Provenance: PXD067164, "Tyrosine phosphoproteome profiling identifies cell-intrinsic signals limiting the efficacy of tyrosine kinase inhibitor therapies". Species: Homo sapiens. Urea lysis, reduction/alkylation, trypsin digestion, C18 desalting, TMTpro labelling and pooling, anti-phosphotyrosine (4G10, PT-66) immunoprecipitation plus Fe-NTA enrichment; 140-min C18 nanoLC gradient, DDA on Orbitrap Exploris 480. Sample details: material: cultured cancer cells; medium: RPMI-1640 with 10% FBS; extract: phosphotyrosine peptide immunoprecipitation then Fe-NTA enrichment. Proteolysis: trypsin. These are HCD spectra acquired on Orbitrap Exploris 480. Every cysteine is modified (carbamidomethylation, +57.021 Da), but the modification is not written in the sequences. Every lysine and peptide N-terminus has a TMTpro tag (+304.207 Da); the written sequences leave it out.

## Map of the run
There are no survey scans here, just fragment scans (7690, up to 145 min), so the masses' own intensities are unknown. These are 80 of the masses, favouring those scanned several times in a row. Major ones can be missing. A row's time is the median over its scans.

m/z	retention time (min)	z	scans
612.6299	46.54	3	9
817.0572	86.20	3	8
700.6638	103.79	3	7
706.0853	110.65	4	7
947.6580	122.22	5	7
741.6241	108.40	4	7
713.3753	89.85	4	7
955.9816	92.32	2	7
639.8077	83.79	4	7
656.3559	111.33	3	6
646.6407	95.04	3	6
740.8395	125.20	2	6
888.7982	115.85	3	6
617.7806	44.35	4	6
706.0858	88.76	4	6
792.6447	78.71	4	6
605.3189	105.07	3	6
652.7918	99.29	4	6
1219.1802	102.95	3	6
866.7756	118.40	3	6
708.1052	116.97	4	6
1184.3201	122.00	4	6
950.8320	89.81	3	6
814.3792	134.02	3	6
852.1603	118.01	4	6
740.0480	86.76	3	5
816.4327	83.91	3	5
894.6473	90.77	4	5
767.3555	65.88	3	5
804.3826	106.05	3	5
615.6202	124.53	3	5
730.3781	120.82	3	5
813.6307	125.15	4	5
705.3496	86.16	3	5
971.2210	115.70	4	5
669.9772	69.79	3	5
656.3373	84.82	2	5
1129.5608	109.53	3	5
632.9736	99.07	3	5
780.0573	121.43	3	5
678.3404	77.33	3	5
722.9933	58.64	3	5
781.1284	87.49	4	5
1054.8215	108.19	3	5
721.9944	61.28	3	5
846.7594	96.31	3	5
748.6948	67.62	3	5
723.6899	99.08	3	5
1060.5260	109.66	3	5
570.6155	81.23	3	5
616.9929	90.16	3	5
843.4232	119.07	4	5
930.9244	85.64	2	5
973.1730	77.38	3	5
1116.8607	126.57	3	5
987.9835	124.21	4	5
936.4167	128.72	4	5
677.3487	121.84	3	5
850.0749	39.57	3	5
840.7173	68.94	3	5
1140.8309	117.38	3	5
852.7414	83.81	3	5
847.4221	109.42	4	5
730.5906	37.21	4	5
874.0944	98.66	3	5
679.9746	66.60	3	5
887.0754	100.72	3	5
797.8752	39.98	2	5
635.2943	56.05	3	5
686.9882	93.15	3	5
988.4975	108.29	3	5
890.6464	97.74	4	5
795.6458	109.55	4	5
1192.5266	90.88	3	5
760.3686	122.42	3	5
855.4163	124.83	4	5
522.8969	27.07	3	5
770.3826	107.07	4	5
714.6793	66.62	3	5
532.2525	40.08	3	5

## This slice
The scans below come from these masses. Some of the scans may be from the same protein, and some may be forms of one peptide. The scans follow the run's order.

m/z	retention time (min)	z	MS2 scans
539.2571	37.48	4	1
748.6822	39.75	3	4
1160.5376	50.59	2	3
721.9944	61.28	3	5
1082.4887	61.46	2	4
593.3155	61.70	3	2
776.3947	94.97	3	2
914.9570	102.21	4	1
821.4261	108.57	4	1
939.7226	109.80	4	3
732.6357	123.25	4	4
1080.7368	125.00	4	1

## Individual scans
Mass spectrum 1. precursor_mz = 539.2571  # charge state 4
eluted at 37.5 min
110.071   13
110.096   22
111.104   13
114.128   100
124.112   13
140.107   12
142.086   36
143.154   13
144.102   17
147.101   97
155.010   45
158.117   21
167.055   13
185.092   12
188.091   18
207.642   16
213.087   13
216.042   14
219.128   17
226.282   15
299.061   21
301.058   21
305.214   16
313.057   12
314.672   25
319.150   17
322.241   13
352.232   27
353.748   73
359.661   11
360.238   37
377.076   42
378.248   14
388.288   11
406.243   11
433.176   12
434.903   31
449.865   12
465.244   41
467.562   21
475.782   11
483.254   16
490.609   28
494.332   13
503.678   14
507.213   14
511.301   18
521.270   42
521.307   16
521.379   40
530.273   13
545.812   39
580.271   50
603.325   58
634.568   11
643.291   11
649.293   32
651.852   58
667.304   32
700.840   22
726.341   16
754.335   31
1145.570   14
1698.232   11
Rank 1: CDSSPDS[Phospho]AEDVRK
Confidence: 0.99
Ions assigned: y3²⁺ = 353.748, y8-H3PO4²⁺ = 603.325, y9-H3PO4²⁺ = 651.852, b2 = 580.271, b1 = 465.244, y7-H3PO4²⁺ = 545.812, b3 = 667.304, b3-H2O = 649.293, b4 = 754.335, y9²⁺ = 700.840, y9³⁺ = 467.562, y6²⁺ = 511.301, a4 = 726.341, whole tag = 305.214, y5²⁺ = 475.782

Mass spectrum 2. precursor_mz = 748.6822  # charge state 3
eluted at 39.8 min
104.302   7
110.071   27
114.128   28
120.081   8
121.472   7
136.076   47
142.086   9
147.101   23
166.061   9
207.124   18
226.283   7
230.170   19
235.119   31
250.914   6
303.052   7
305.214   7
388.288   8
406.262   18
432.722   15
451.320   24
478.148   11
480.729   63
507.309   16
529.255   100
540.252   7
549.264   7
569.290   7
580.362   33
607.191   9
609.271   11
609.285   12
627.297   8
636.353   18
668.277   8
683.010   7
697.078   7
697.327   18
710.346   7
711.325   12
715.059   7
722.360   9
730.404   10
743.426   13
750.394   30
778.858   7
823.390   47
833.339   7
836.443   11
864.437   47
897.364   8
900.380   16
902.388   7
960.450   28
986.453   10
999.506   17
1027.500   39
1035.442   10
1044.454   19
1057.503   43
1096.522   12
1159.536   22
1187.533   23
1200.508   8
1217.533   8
Rank 1: TTENNYCPHY[Phospho]EK
Confidence: 0.99
Ions assigned: y5²⁺ = 529.255, y4²⁺ = 480.729, imm(Y) = 136.076, b5 = 864.437, y3 = 823.390, y5 = 1057.503, b6 = 1027.500, y2 = 580.362, internal-PH = 235.119, b4 = 750.394, y4 = 960.450, imm(H) = 110.071, y1 = 451.320, b7 = 1187.533, a7 = 1159.536, b1 = 406.262, b3 = 636.353, internal-PH-CO = 207.124, a6 = 999.506, b2 = 507.309, b9²⁺ = 711.325, a5 = 836.443, y6²⁺ = 609.271, internal-PHY[Phospho] = 478.148, internal-PHY[Phospho]E = 607.191, b11²⁺ = 897.364, y6 = 1217.533, y6-NH3 = 1200.508, whole tag = 305.214

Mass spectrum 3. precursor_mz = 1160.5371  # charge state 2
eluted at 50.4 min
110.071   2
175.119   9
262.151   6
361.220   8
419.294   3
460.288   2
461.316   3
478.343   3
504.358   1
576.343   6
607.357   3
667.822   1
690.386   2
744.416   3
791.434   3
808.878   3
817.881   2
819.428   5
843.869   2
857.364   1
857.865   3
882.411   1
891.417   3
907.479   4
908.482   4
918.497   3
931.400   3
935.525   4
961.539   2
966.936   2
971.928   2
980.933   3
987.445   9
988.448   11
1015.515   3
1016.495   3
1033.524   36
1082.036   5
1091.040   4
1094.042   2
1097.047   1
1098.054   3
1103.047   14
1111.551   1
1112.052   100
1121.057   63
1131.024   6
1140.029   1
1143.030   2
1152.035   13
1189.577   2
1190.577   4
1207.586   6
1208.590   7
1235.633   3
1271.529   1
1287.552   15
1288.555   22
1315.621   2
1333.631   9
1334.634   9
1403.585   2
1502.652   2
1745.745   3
Rank 1: RDNEVDGQDY[Phospho]HFVVSR
Confidence: 0.99
Ions assigned: b6 = 1033.524, y10 M+1 = 1288.555, y10 = 1287.552, precursor-NH3²⁺ = 1152.035, y7 M+1 = 988.448, y1 = 175.119, y7 = 987.445, b9 M+1 = 1334.634, b9 = 1333.631, y3 = 361.220, b2 = 576.343, y2 = 262.151, b4 = 819.428, b6-H2O = 1015.515, b6-NH3 = 1016.495, a4 = 791.434, b5 = 918.497, y6 = 744.416, b1 = 461.316, y5 = 607.357, imm(H) = 110.071, y4 = 460.288, b9-H2O = 1315.621, b3 = 690.386, b11²⁺ = 857.364, precursor-H3PO4²⁺ = 1111.551

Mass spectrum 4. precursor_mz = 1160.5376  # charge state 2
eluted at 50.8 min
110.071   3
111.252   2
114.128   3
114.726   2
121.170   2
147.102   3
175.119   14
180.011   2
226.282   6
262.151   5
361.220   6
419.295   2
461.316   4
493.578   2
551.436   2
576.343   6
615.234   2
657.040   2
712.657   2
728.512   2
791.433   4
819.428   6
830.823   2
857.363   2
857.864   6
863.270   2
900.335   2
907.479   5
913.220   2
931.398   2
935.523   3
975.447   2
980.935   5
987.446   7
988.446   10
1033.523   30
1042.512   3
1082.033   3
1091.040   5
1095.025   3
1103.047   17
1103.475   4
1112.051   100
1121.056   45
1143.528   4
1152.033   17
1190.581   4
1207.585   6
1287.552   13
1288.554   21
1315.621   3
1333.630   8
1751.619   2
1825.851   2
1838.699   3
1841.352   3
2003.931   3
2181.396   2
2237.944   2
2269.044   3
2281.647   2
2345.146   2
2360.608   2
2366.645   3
The same precursor as scan 3 and at about the same time. Recurring here: scan 3's b6, b9, b11²⁺, y1, y2, y3, y7 and y10.
Rank 1: RDNEVDGQDY[Phospho]HFVVSR
Confidence: 0.99
Ions assigned: b6 = 1033.523, y10 M+1 = 1288.554, precursor-NH3²⁺ = 1152.033, y1 = 175.119, y10 = 1287.552, b9 = 1333.630, y7 = 987.446, y3 = 361.220, b2 = 576.343, b4 = 819.428, y2 = 262.151, a4 = 791.433, b1 = 461.316, b9-H2O = 1315.621, imm(H) = 110.071, b11²⁺ = 857.363

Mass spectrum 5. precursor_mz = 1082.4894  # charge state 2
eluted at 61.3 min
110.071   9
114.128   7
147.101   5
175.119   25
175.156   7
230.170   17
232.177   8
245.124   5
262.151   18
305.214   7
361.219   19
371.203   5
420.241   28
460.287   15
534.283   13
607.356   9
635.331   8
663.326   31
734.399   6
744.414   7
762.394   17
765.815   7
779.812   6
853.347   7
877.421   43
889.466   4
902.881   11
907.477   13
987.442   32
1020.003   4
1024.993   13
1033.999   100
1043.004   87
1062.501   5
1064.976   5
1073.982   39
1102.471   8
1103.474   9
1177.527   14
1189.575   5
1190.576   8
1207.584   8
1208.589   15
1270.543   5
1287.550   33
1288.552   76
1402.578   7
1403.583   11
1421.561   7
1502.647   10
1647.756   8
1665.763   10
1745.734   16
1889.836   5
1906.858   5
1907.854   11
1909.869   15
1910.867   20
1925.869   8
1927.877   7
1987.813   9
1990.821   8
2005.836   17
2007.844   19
Compared with scan 3, the neutral mass is about 156.10 Da lighter. Recurring here: that scan's y1, y2, y3, y4, y5, y6, y7 and y10. Shifted by that mass: scan 3's b2 to 420.241 (b1 here), b3 to 534.283 (b2 here), b4 to 663.326 (b3 here), b5 to 762.394 (b4 here), b6 to 877.421 (b5 here).
Rank 1: DNEVDGQDY[Phospho]HFVVSR
Confidence: 0.99
Ions assigned: b5 = 877.421, precursor-NH3²⁺ = 1073.982, y10 = 1287.550, y7 = 987.442, b3 = 663.326, b1 = 420.241, y1 = 175.119, y3 = 361.219, y2 = 262.151, b4 = 762.394, y4 = 460.287, b8 = 1177.527, b2 = 534.283, y11 M+1 = 1403.583, y8 M+1 = 1103.474, imm(H) = 110.071, y5 = 607.356, y8 = 1102.471, a3 = 635.331, y6 = 744.414, whole tag = 305.214, y11 = 1402.578, a4 = 734.399, y2-NH3 = 245.124, b7 = 1062.501

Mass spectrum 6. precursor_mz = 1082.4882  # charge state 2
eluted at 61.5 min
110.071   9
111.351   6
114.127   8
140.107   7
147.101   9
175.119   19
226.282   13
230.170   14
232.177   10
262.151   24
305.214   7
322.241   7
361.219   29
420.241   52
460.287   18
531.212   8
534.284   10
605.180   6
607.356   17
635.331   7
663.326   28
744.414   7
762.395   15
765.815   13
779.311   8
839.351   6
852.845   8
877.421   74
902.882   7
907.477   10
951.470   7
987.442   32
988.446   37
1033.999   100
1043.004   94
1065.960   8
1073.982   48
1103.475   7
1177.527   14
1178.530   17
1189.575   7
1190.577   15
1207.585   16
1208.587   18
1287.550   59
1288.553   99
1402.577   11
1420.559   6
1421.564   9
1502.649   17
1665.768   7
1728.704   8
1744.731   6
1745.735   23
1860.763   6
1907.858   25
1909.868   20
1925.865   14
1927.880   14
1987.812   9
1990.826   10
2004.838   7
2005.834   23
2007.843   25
Same precursor as scan 5 and at about the same time. The peaks in common include scan 5's y2, y3, y4, y5, y6, y7, y10 and y11.
Rank 1: DNEVDGQDY[Phospho]HFVVSR
Confidence: 0.99
Ions assigned: b5 = 877.421, y10 = 1287.550, b1 = 420.241, precursor-NH3²⁺ = 1073.982, y7 M+1 = 988.446, y7 = 987.442, y3 = 361.219, b3 = 663.326, y2 = 262.151, y1 = 175.119, y4 = 460.287, b8 M+1 = 1178.530, y5 = 607.356, b4 = 762.395, b8 = 1177.527, y11 = 1402.577, b2 = 534.284, imm(H) = 110.071, b9 M+1 = 1421.564, b11²⁺ = 852.845, b10²⁺ = 779.311, y6 = 744.414, whole tag = 305.214, a3 = 635.331, b9 = 1420.559, y14 = 1744.731

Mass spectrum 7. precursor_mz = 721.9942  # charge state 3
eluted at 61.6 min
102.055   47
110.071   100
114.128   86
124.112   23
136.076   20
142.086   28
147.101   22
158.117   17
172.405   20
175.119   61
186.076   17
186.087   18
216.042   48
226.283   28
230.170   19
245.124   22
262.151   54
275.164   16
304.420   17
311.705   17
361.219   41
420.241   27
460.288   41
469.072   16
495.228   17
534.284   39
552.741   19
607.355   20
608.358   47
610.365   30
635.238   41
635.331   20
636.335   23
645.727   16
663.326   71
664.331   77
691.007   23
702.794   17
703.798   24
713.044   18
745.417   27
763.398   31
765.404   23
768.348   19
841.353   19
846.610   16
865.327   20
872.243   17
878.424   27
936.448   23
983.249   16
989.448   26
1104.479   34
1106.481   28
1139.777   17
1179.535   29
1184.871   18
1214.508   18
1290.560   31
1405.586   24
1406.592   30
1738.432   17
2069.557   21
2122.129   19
The same neutral mass as scan 6, in a different charge state and at about the same time. The peaks in common include scan 6's b1, b2, b3, y1, y2, y3, y4 and y5.
Rank 1: DNEVDGQDY[Phospho]HFVVSR
Confidence: 0.99
Ions assigned: imm(H) = 110.071, b3 = 663.326, y1 = 175.119, y2 = 262.151, imm(Y(ph)) = 216.042, imm(E) = 102.055, y4 = 460.288, y3 = 361.219, b2 = 534.284, b1 = 420.241, y2-NH3 = 245.124, y5 = 607.355, a3 = 635.331, imm(Y) = 136.076

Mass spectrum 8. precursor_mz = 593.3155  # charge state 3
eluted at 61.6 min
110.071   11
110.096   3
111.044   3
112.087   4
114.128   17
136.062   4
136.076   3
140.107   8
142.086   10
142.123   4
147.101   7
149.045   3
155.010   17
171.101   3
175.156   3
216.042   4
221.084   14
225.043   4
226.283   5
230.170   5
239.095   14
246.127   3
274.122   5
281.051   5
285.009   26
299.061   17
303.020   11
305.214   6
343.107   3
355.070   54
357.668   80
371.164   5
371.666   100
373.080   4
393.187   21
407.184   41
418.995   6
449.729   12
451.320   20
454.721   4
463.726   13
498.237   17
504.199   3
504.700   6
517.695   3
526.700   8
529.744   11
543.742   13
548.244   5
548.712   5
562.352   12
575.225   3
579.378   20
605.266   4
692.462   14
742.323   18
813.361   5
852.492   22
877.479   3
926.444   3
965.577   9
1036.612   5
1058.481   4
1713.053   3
Rank 1: Y[Phospho]GHALCLQK
Confidence: 0.99
Ions assigned: b3²⁺ = 371.666, b4²⁺ = 407.184, y4 = 852.492, y1 = 451.320, y2 = 579.378, b3 = 742.323, y3 = 692.462, b5²⁺ = 463.726, b6²⁺ = 543.742, y2-NH3 = 562.352, imm(H) = 110.071, y5 = 965.577, whole tag = 305.214, y6 = 1036.612, b1 = 548.244, b4 = 813.361, internal-LC = 274.122, b2 = 605.266, imm(Y(ph)) = 216.042, b5-H2O²⁺ = 454.721, internal-LC-CO = 246.127, imm(Y) = 136.076, b5 = 926.444

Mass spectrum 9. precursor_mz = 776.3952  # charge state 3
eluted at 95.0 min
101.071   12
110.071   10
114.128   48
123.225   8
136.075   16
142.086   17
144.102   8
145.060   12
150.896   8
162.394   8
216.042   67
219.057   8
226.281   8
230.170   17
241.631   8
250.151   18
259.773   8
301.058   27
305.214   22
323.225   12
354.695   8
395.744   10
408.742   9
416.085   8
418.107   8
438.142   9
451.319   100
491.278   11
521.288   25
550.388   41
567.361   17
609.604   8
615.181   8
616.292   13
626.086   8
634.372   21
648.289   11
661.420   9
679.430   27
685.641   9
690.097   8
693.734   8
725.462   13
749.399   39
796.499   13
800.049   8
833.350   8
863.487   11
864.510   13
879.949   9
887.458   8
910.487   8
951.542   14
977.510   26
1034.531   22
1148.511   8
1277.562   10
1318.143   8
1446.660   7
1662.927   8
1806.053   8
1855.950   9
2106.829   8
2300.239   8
Rank 1: TDLDLDGY[Phospho]VSGQEVK
Confidence: 0.99
Ions assigned: y1 = 451.319, imm(Y(ph)) = 216.042, y2 = 550.388, b4 = 749.399, y3 = 679.430, b6 = 977.510, b2 = 521.288, whole tag = 305.214, b7 = 1034.531, b3 = 634.372, imm(Y) = 136.075, y6 = 951.542, y5 = 864.510, imm(Q) = 101.071, b8 = 1277.562, y3-H2O = 661.420, internal-DGY[Phospho] = 416.085

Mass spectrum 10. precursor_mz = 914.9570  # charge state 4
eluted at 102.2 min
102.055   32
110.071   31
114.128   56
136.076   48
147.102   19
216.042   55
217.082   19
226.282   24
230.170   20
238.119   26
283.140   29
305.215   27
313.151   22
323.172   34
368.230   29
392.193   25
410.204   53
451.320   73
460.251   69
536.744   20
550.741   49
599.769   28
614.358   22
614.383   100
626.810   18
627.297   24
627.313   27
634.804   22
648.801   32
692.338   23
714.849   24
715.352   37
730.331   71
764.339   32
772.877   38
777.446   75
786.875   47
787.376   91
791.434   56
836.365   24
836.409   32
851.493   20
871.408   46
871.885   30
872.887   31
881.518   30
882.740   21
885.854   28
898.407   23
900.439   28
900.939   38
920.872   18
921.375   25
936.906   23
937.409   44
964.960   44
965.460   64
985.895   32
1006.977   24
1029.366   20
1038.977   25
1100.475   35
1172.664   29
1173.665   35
Rank 1: VSGDY[Phospho]GHPVYIVQEM[Oxidation]PPQSPANIYYK
Confidence: 0.90
Ions assigned: y2 = 614.383, y3 = 777.446, y1 = 451.320, b10²⁺ = 730.331, b14²⁺ M+1 = 965.460, y11²⁺ = 791.434, imm(Y(ph)) = 216.042, internal-PPQS = 410.204, b7²⁺ = 550.741, imm(Y) = 136.076, b11²⁺ = 786.875, b14²⁺ = 964.960, b13²⁺ M+1 = 900.939, y7 M+1 = 1173.665, b7 = 1100.475, internal-PPQ = 323.172, b12²⁺ = 836.409, b9²⁺ = 648.801, imm(E) = 102.055, imm(H) = 110.071, y7 = 1172.664, internal-PAN = 283.140, b13²⁺ = 900.439, whole tag = 305.215, internal-PQS = 313.151

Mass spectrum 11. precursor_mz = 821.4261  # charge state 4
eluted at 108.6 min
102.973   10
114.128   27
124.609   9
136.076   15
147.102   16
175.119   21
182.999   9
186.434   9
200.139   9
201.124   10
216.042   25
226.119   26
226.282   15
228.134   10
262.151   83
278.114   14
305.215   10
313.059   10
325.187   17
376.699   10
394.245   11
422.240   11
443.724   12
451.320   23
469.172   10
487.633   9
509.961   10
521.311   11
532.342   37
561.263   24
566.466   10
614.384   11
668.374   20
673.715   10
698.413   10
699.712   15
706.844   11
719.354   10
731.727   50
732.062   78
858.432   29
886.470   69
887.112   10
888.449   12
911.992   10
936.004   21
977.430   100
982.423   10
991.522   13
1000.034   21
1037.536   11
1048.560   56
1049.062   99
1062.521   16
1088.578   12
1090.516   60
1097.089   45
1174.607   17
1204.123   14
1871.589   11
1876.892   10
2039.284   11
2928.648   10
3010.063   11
Rank 1: NIY[Phospho]SDIPPQVPVRPISYTPSIPSDSR
Confidence: 0.90
Ions assigned: b5 = 977.430, y19²⁺ M+1 = 1049.062, y2 = 262.151, y20³⁺ M+1 = 732.062, y16²⁺ = 886.470, b6 = 1090.516, y19²⁺ = 1048.560, y20³⁺ = 731.727, y20²⁺ = 1097.089, b2 = 532.342, y8 = 858.432, internal-PQ = 226.119, imm(Y(ph)) = 216.042, y5 = 561.263, y1 = 175.119, y18²⁺ = 1000.034, y17²⁺ = 936.004, internal-PQV = 325.187, a6 = 1062.521, imm(Y) = 136.076, b18-H2O²⁺ = 1204.123, y18-NH3²⁺ = 991.522, y20-NH3²⁺ = 1088.578, internal-PQVPV = 521.311, internal-PPQV = 422.240, whole tag = 305.215, internal-IS = 201.124, internal-QV = 228.134, internal-QV-CO = 200.139

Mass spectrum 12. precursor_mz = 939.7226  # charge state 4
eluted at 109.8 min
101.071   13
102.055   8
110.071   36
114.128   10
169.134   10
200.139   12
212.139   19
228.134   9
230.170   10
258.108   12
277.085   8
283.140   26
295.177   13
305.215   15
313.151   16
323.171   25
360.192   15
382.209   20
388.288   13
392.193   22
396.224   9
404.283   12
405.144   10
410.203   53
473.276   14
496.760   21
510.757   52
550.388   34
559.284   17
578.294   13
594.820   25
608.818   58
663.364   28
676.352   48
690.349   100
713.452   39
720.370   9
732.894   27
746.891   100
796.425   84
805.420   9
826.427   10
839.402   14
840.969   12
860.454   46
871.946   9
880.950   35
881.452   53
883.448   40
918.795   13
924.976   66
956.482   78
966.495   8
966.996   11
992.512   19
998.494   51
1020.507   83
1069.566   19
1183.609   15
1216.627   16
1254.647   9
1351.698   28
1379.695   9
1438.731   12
Rank 1: VSGDYGHPVYIVQEM[Oxidation]PPQSPANIY[Phospho]YKV
Confidence: 0.80
Also possible: VSGDYGHPVYIVQEM[Oxidation]PPQSPANIYY[Phospho]KV 0.15
Ions assigned, taking the likeliest candidate: b10²⁺ = 690.349, b11²⁺ = 746.891, b12²⁺ = 796.425, b7 = 1020.507, y4 = 956.482, b14²⁺ = 924.976, b9²⁺ = 608.818, y12²⁺ M+1 = 881.452, internal-PPQS = 410.203, b7²⁺ = 510.757, b15²⁺ = 998.494, y8²⁺ = 676.352, b13²⁺ = 860.454, b6 = 883.448, y3 = 713.452, imm(H) = 110.071, y12²⁺ = 880.950, y2 = 550.388, b4 = 663.364, y8 = 1351.698, internal-PAN = 283.140, internal-PPQ = 323.171, a7 = 992.512, y5 = 1069.566, b8²⁺ = 559.284, b9 = 1216.627, internal-PQS = 313.151, internal-PVY = 360.192, y6 = 1183.609, whole tag = 305.215, internal-PVYI = 473.276, internal-Y[Phospho]YK = 839.402, internal-PPQSPA = 578.294, imm(Q) = 101.071, b1 = 404.283, internal-VQ-CO = 200.139, internal-QE = 258.108, y9 = 1438.731, internal-QEM[Oxidation] = 405.144, b5 = 826.427, internal-VQ = 228.134, internal-PANI = 396.224, y12-H2O²⁺ = 871.946, y7 = 1254.647, b10 = 1379.695, imm(E) = 102.055, internal-EM[Oxidation] = 277.085

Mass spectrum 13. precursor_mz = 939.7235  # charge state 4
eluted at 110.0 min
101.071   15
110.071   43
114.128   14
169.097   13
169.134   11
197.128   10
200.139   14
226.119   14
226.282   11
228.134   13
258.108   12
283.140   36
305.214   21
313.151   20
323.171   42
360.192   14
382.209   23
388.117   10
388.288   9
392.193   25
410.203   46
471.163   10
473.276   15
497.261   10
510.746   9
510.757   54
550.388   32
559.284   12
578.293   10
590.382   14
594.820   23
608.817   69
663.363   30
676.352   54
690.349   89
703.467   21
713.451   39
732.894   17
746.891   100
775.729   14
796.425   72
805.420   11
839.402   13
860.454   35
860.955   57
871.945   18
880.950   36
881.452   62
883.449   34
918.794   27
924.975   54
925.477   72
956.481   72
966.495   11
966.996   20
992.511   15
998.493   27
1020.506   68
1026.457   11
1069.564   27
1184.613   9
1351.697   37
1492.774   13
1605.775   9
Rank 1: VSGDYGHPVYIVQEM[Oxidation]PPQSPANIY[Phospho]YKV
Confidence: 0.80
Also possible: VSGDYGHPVYIVQEM[Oxidation]PPQSPANIYY[Phospho]KV 0.15
Ions assigned, taking the likeliest candidate: b11²⁺ = 746.891, b10²⁺ = 690.349, b14²⁺ M+1 = 925.477, y4 = 956.481, b12²⁺ = 796.425, b9²⁺ = 608.817, b7 = 1020.506, y12²⁺ M+1 = 881.452, b13²⁺ M+1 = 860.955, b7²⁺ = 510.757, b14²⁺ = 924.975, y8²⁺ = 676.352, internal-PPQS = 410.203, imm(H) = 110.071, internal-PPQ = 323.171, y3 = 713.451, y8 = 1351.697, y12²⁺ = 880.950, internal-PAN = 283.140, b13²⁺ = 860.454, b6 = 883.449, y2 = 550.388, b4 = 663.363, y5 = 1069.564, b15²⁺ = 998.493, whole tag = 305.214, internal-PQS = 313.151, y12-H2O²⁺ = 871.945, internal-PVYI = 473.276, imm(Q) = 101.071, a7 = 992.511, internal-VQ-CO = 200.139, internal-PVY = 360.192, internal-PQ = 226.119, internal-VQ = 228.134, internal-Y[Phospho]YK = 839.402, internal-PA = 169.097, b11 = 1492.774, b8²⁺ = 559.284, internal-QE = 258.108, internal-PV-CO = 169.134, internal-NIY[Phospho] = 471.163, internal-PPQSPA = 578.293, internal-PV = 197.128

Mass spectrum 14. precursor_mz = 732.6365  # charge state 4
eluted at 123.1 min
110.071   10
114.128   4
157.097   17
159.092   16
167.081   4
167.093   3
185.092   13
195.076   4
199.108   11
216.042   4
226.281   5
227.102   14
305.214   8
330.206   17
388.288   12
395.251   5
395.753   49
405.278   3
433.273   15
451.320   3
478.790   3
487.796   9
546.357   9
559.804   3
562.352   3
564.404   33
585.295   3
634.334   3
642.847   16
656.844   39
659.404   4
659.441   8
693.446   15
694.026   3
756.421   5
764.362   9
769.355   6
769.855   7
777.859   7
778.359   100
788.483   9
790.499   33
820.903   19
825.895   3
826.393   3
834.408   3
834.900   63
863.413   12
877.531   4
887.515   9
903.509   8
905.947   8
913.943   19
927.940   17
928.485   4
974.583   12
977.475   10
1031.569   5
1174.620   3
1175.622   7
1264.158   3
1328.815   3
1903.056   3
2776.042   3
Rank 1: QIIEDQSGHY[Phospho]IWVPSPEKL
Confidence: 0.99
Ions assigned: b10²⁺ = 778.359, b11²⁺ = 834.900, y4²⁺ = 395.753, b9²⁺ = 656.844, y2 = 564.404, y4 = 790.499, b12²⁺ = 927.940, internal-PS-CO = 157.097, imm(W) = 159.092, y3 = 693.446, b1 = 433.273, internal-PE = 227.102, internal-PS = 185.092, y6 = 974.583, internal-PE-CO = 199.108, imm(H) = 110.071, b13²⁺ = 977.475, b2 = 546.357, y6²⁺ = 487.796, b4 = 788.483, b3 = 659.441, whole tag = 305.214, b5 = 903.509, b8 = 1175.622, b10-H2O²⁺ M+1 = 769.855, b10-H2O²⁺ = 769.355, b6 = 1031.569, internal-PEK = 659.404, imm(Y(ph)) = 216.042, internal-PS-H2O = 167.081, y5 = 877.531, b11-NH3²⁺ = 826.393, y6-H2O²⁺ = 478.790, a1 = 405.278, internal-EK = 562.352, b11-H2O²⁺ = 825.895

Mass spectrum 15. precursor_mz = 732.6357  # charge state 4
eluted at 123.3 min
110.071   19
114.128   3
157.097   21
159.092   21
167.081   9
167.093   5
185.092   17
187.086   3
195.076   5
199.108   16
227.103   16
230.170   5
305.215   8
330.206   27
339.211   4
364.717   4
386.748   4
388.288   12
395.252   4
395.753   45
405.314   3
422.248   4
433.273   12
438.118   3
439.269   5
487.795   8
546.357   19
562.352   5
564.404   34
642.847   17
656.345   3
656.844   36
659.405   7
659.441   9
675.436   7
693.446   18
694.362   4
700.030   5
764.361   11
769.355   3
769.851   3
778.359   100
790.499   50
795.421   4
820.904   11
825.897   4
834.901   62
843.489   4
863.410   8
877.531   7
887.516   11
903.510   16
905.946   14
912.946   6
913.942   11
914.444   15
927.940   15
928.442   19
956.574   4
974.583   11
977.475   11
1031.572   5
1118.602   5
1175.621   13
The same precursor as scan 14 and at about the same time. The peaks in common include that scan's b13²⁺, y2, y3, y4, y4²⁺, y5, y6 and y6²⁺.
Rank 1: QIIEDQSGHY[Phospho]IWVPSPEKL
Confidence: 0.99
Ions assigned: b10²⁺ = 778.359, b11²⁺ = 834.901, y4 = 790.499, y4²⁺ = 395.753, b9²⁺ = 656.844, y2 = 564.404, imm(W) = 159.092, internal-PS-CO = 157.097, b12²⁺ M+1 = 928.442, imm(H) = 110.071, b2 = 546.357, y3 = 693.446, internal-PS = 185.092, internal-PE = 227.103, internal-PE-CO = 199.108, b5 = 903.510, b12²⁺ = 927.940, b8 = 1175.621, b1 = 433.273, y6 = 974.583, b13²⁺ = 977.475, internal-PS-H2O = 167.081, b3 = 659.441, y6²⁺ = 487.795, whole tag = 305.215, y5 = 877.531, internal-PEK = 659.405, y3-H2O = 675.436, y5²⁺ = 439.269, internal-EK = 562.352, b7 = 1118.602, b6 = 1031.572, b11-H2O²⁺ = 825.897, y6-H2O = 956.574, y4-H2O²⁺ = 386.748, internal-PSPEK = 843.489, b10-NH3²⁺ = 769.851, internal-GHY[Phospho] = 438.118, b10-H2O²⁺ = 769.355

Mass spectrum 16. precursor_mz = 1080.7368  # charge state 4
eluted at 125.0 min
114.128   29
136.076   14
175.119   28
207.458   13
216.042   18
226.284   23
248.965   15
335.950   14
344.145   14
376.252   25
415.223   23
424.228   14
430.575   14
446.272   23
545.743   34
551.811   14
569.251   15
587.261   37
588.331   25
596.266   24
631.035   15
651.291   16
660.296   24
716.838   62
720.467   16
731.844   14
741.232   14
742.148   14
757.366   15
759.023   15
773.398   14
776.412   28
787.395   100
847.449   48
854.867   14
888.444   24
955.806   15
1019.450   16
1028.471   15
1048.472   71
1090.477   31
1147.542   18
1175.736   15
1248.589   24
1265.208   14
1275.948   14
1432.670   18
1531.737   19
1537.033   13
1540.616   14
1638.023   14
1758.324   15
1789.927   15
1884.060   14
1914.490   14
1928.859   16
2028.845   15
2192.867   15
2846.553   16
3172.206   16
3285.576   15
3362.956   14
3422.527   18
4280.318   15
Rank 1: APDSTAY[Phospho]TQLVYLDDVEQSGSECGTTVCTPEDSALR
Confidence: 0.90
Ions assigned: y7 = 787.395, y9 = 1048.472, b6 = 847.449, b7 = 1090.477, b5 = 776.412, y1 = 175.119, b3 = 588.331, b1 = 376.252, y8 = 888.444, y11 = 1248.589, y4 = 446.272, b11 = 1531.737, y10 = 1147.542, b10 = 1432.670, imm(Y(ph)) = 216.042, internal-LDD = 344.145, imm(Y) = 136.076

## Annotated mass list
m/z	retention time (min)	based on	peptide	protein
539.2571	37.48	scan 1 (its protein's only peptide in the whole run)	CDSSPDS[Phospho]AEDVRK	AHSG (rests on one peptide)
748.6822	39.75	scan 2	TTENNYCPHY[Phospho]EK	EFNB1
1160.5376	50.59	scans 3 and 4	RDNEVDGQDY[Phospho]HFVVSR	DLG3
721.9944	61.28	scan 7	DNEVDGQDY[Phospho]HFVVSR	DLG3
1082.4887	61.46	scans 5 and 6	DNEVDGQDY[Phospho]HFVVSR	DLG3
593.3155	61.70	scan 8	Y[Phospho]GHALCLQK	UACA
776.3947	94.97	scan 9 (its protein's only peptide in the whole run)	TDLDLDGY[Phospho]VSGQEVK	EPS15L1 (rests on one peptide)
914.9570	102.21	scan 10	VSGDY[Phospho]GHPVYIVQEM[Oxidation]PPQSPANIYYK	EFNB1 (or a close relative)
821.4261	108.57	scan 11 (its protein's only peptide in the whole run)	NIY[Phospho]SDIPPQVPVRPISYTPSIPSDSR	FAT1 (rests on one peptide)
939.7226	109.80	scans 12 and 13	VSGDYGHPVYIVQEM[Oxidation]PPQSPANIY[Phospho]YKV (site uncertain)	EFNB1 (or a close relative)
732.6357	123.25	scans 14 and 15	QIIEDQSGHY[Phospho]IWVPSPEKL	DLG3
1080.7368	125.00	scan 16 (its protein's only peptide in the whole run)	APDSTAY[Phospho]TQLVYLDDVEQSGSECGTTVCTPEDSALR	FAM171A1 (rests on one peptide)

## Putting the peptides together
- Scans 2, 10, 12 and 13: 3 peptides of Ephrin-B1 (EFNB1, P98172). These scans cover residues 308-346 of its 346 residues. 2 of the peptides could also come from a close relative.
- Scans 3, 4, 5, 6, 7, 14 and 15: 3 peptides of Disks large homolog 3 (DLG3, Q92796). These scans cover residues 664-679 and 799-817 of its 817 residues.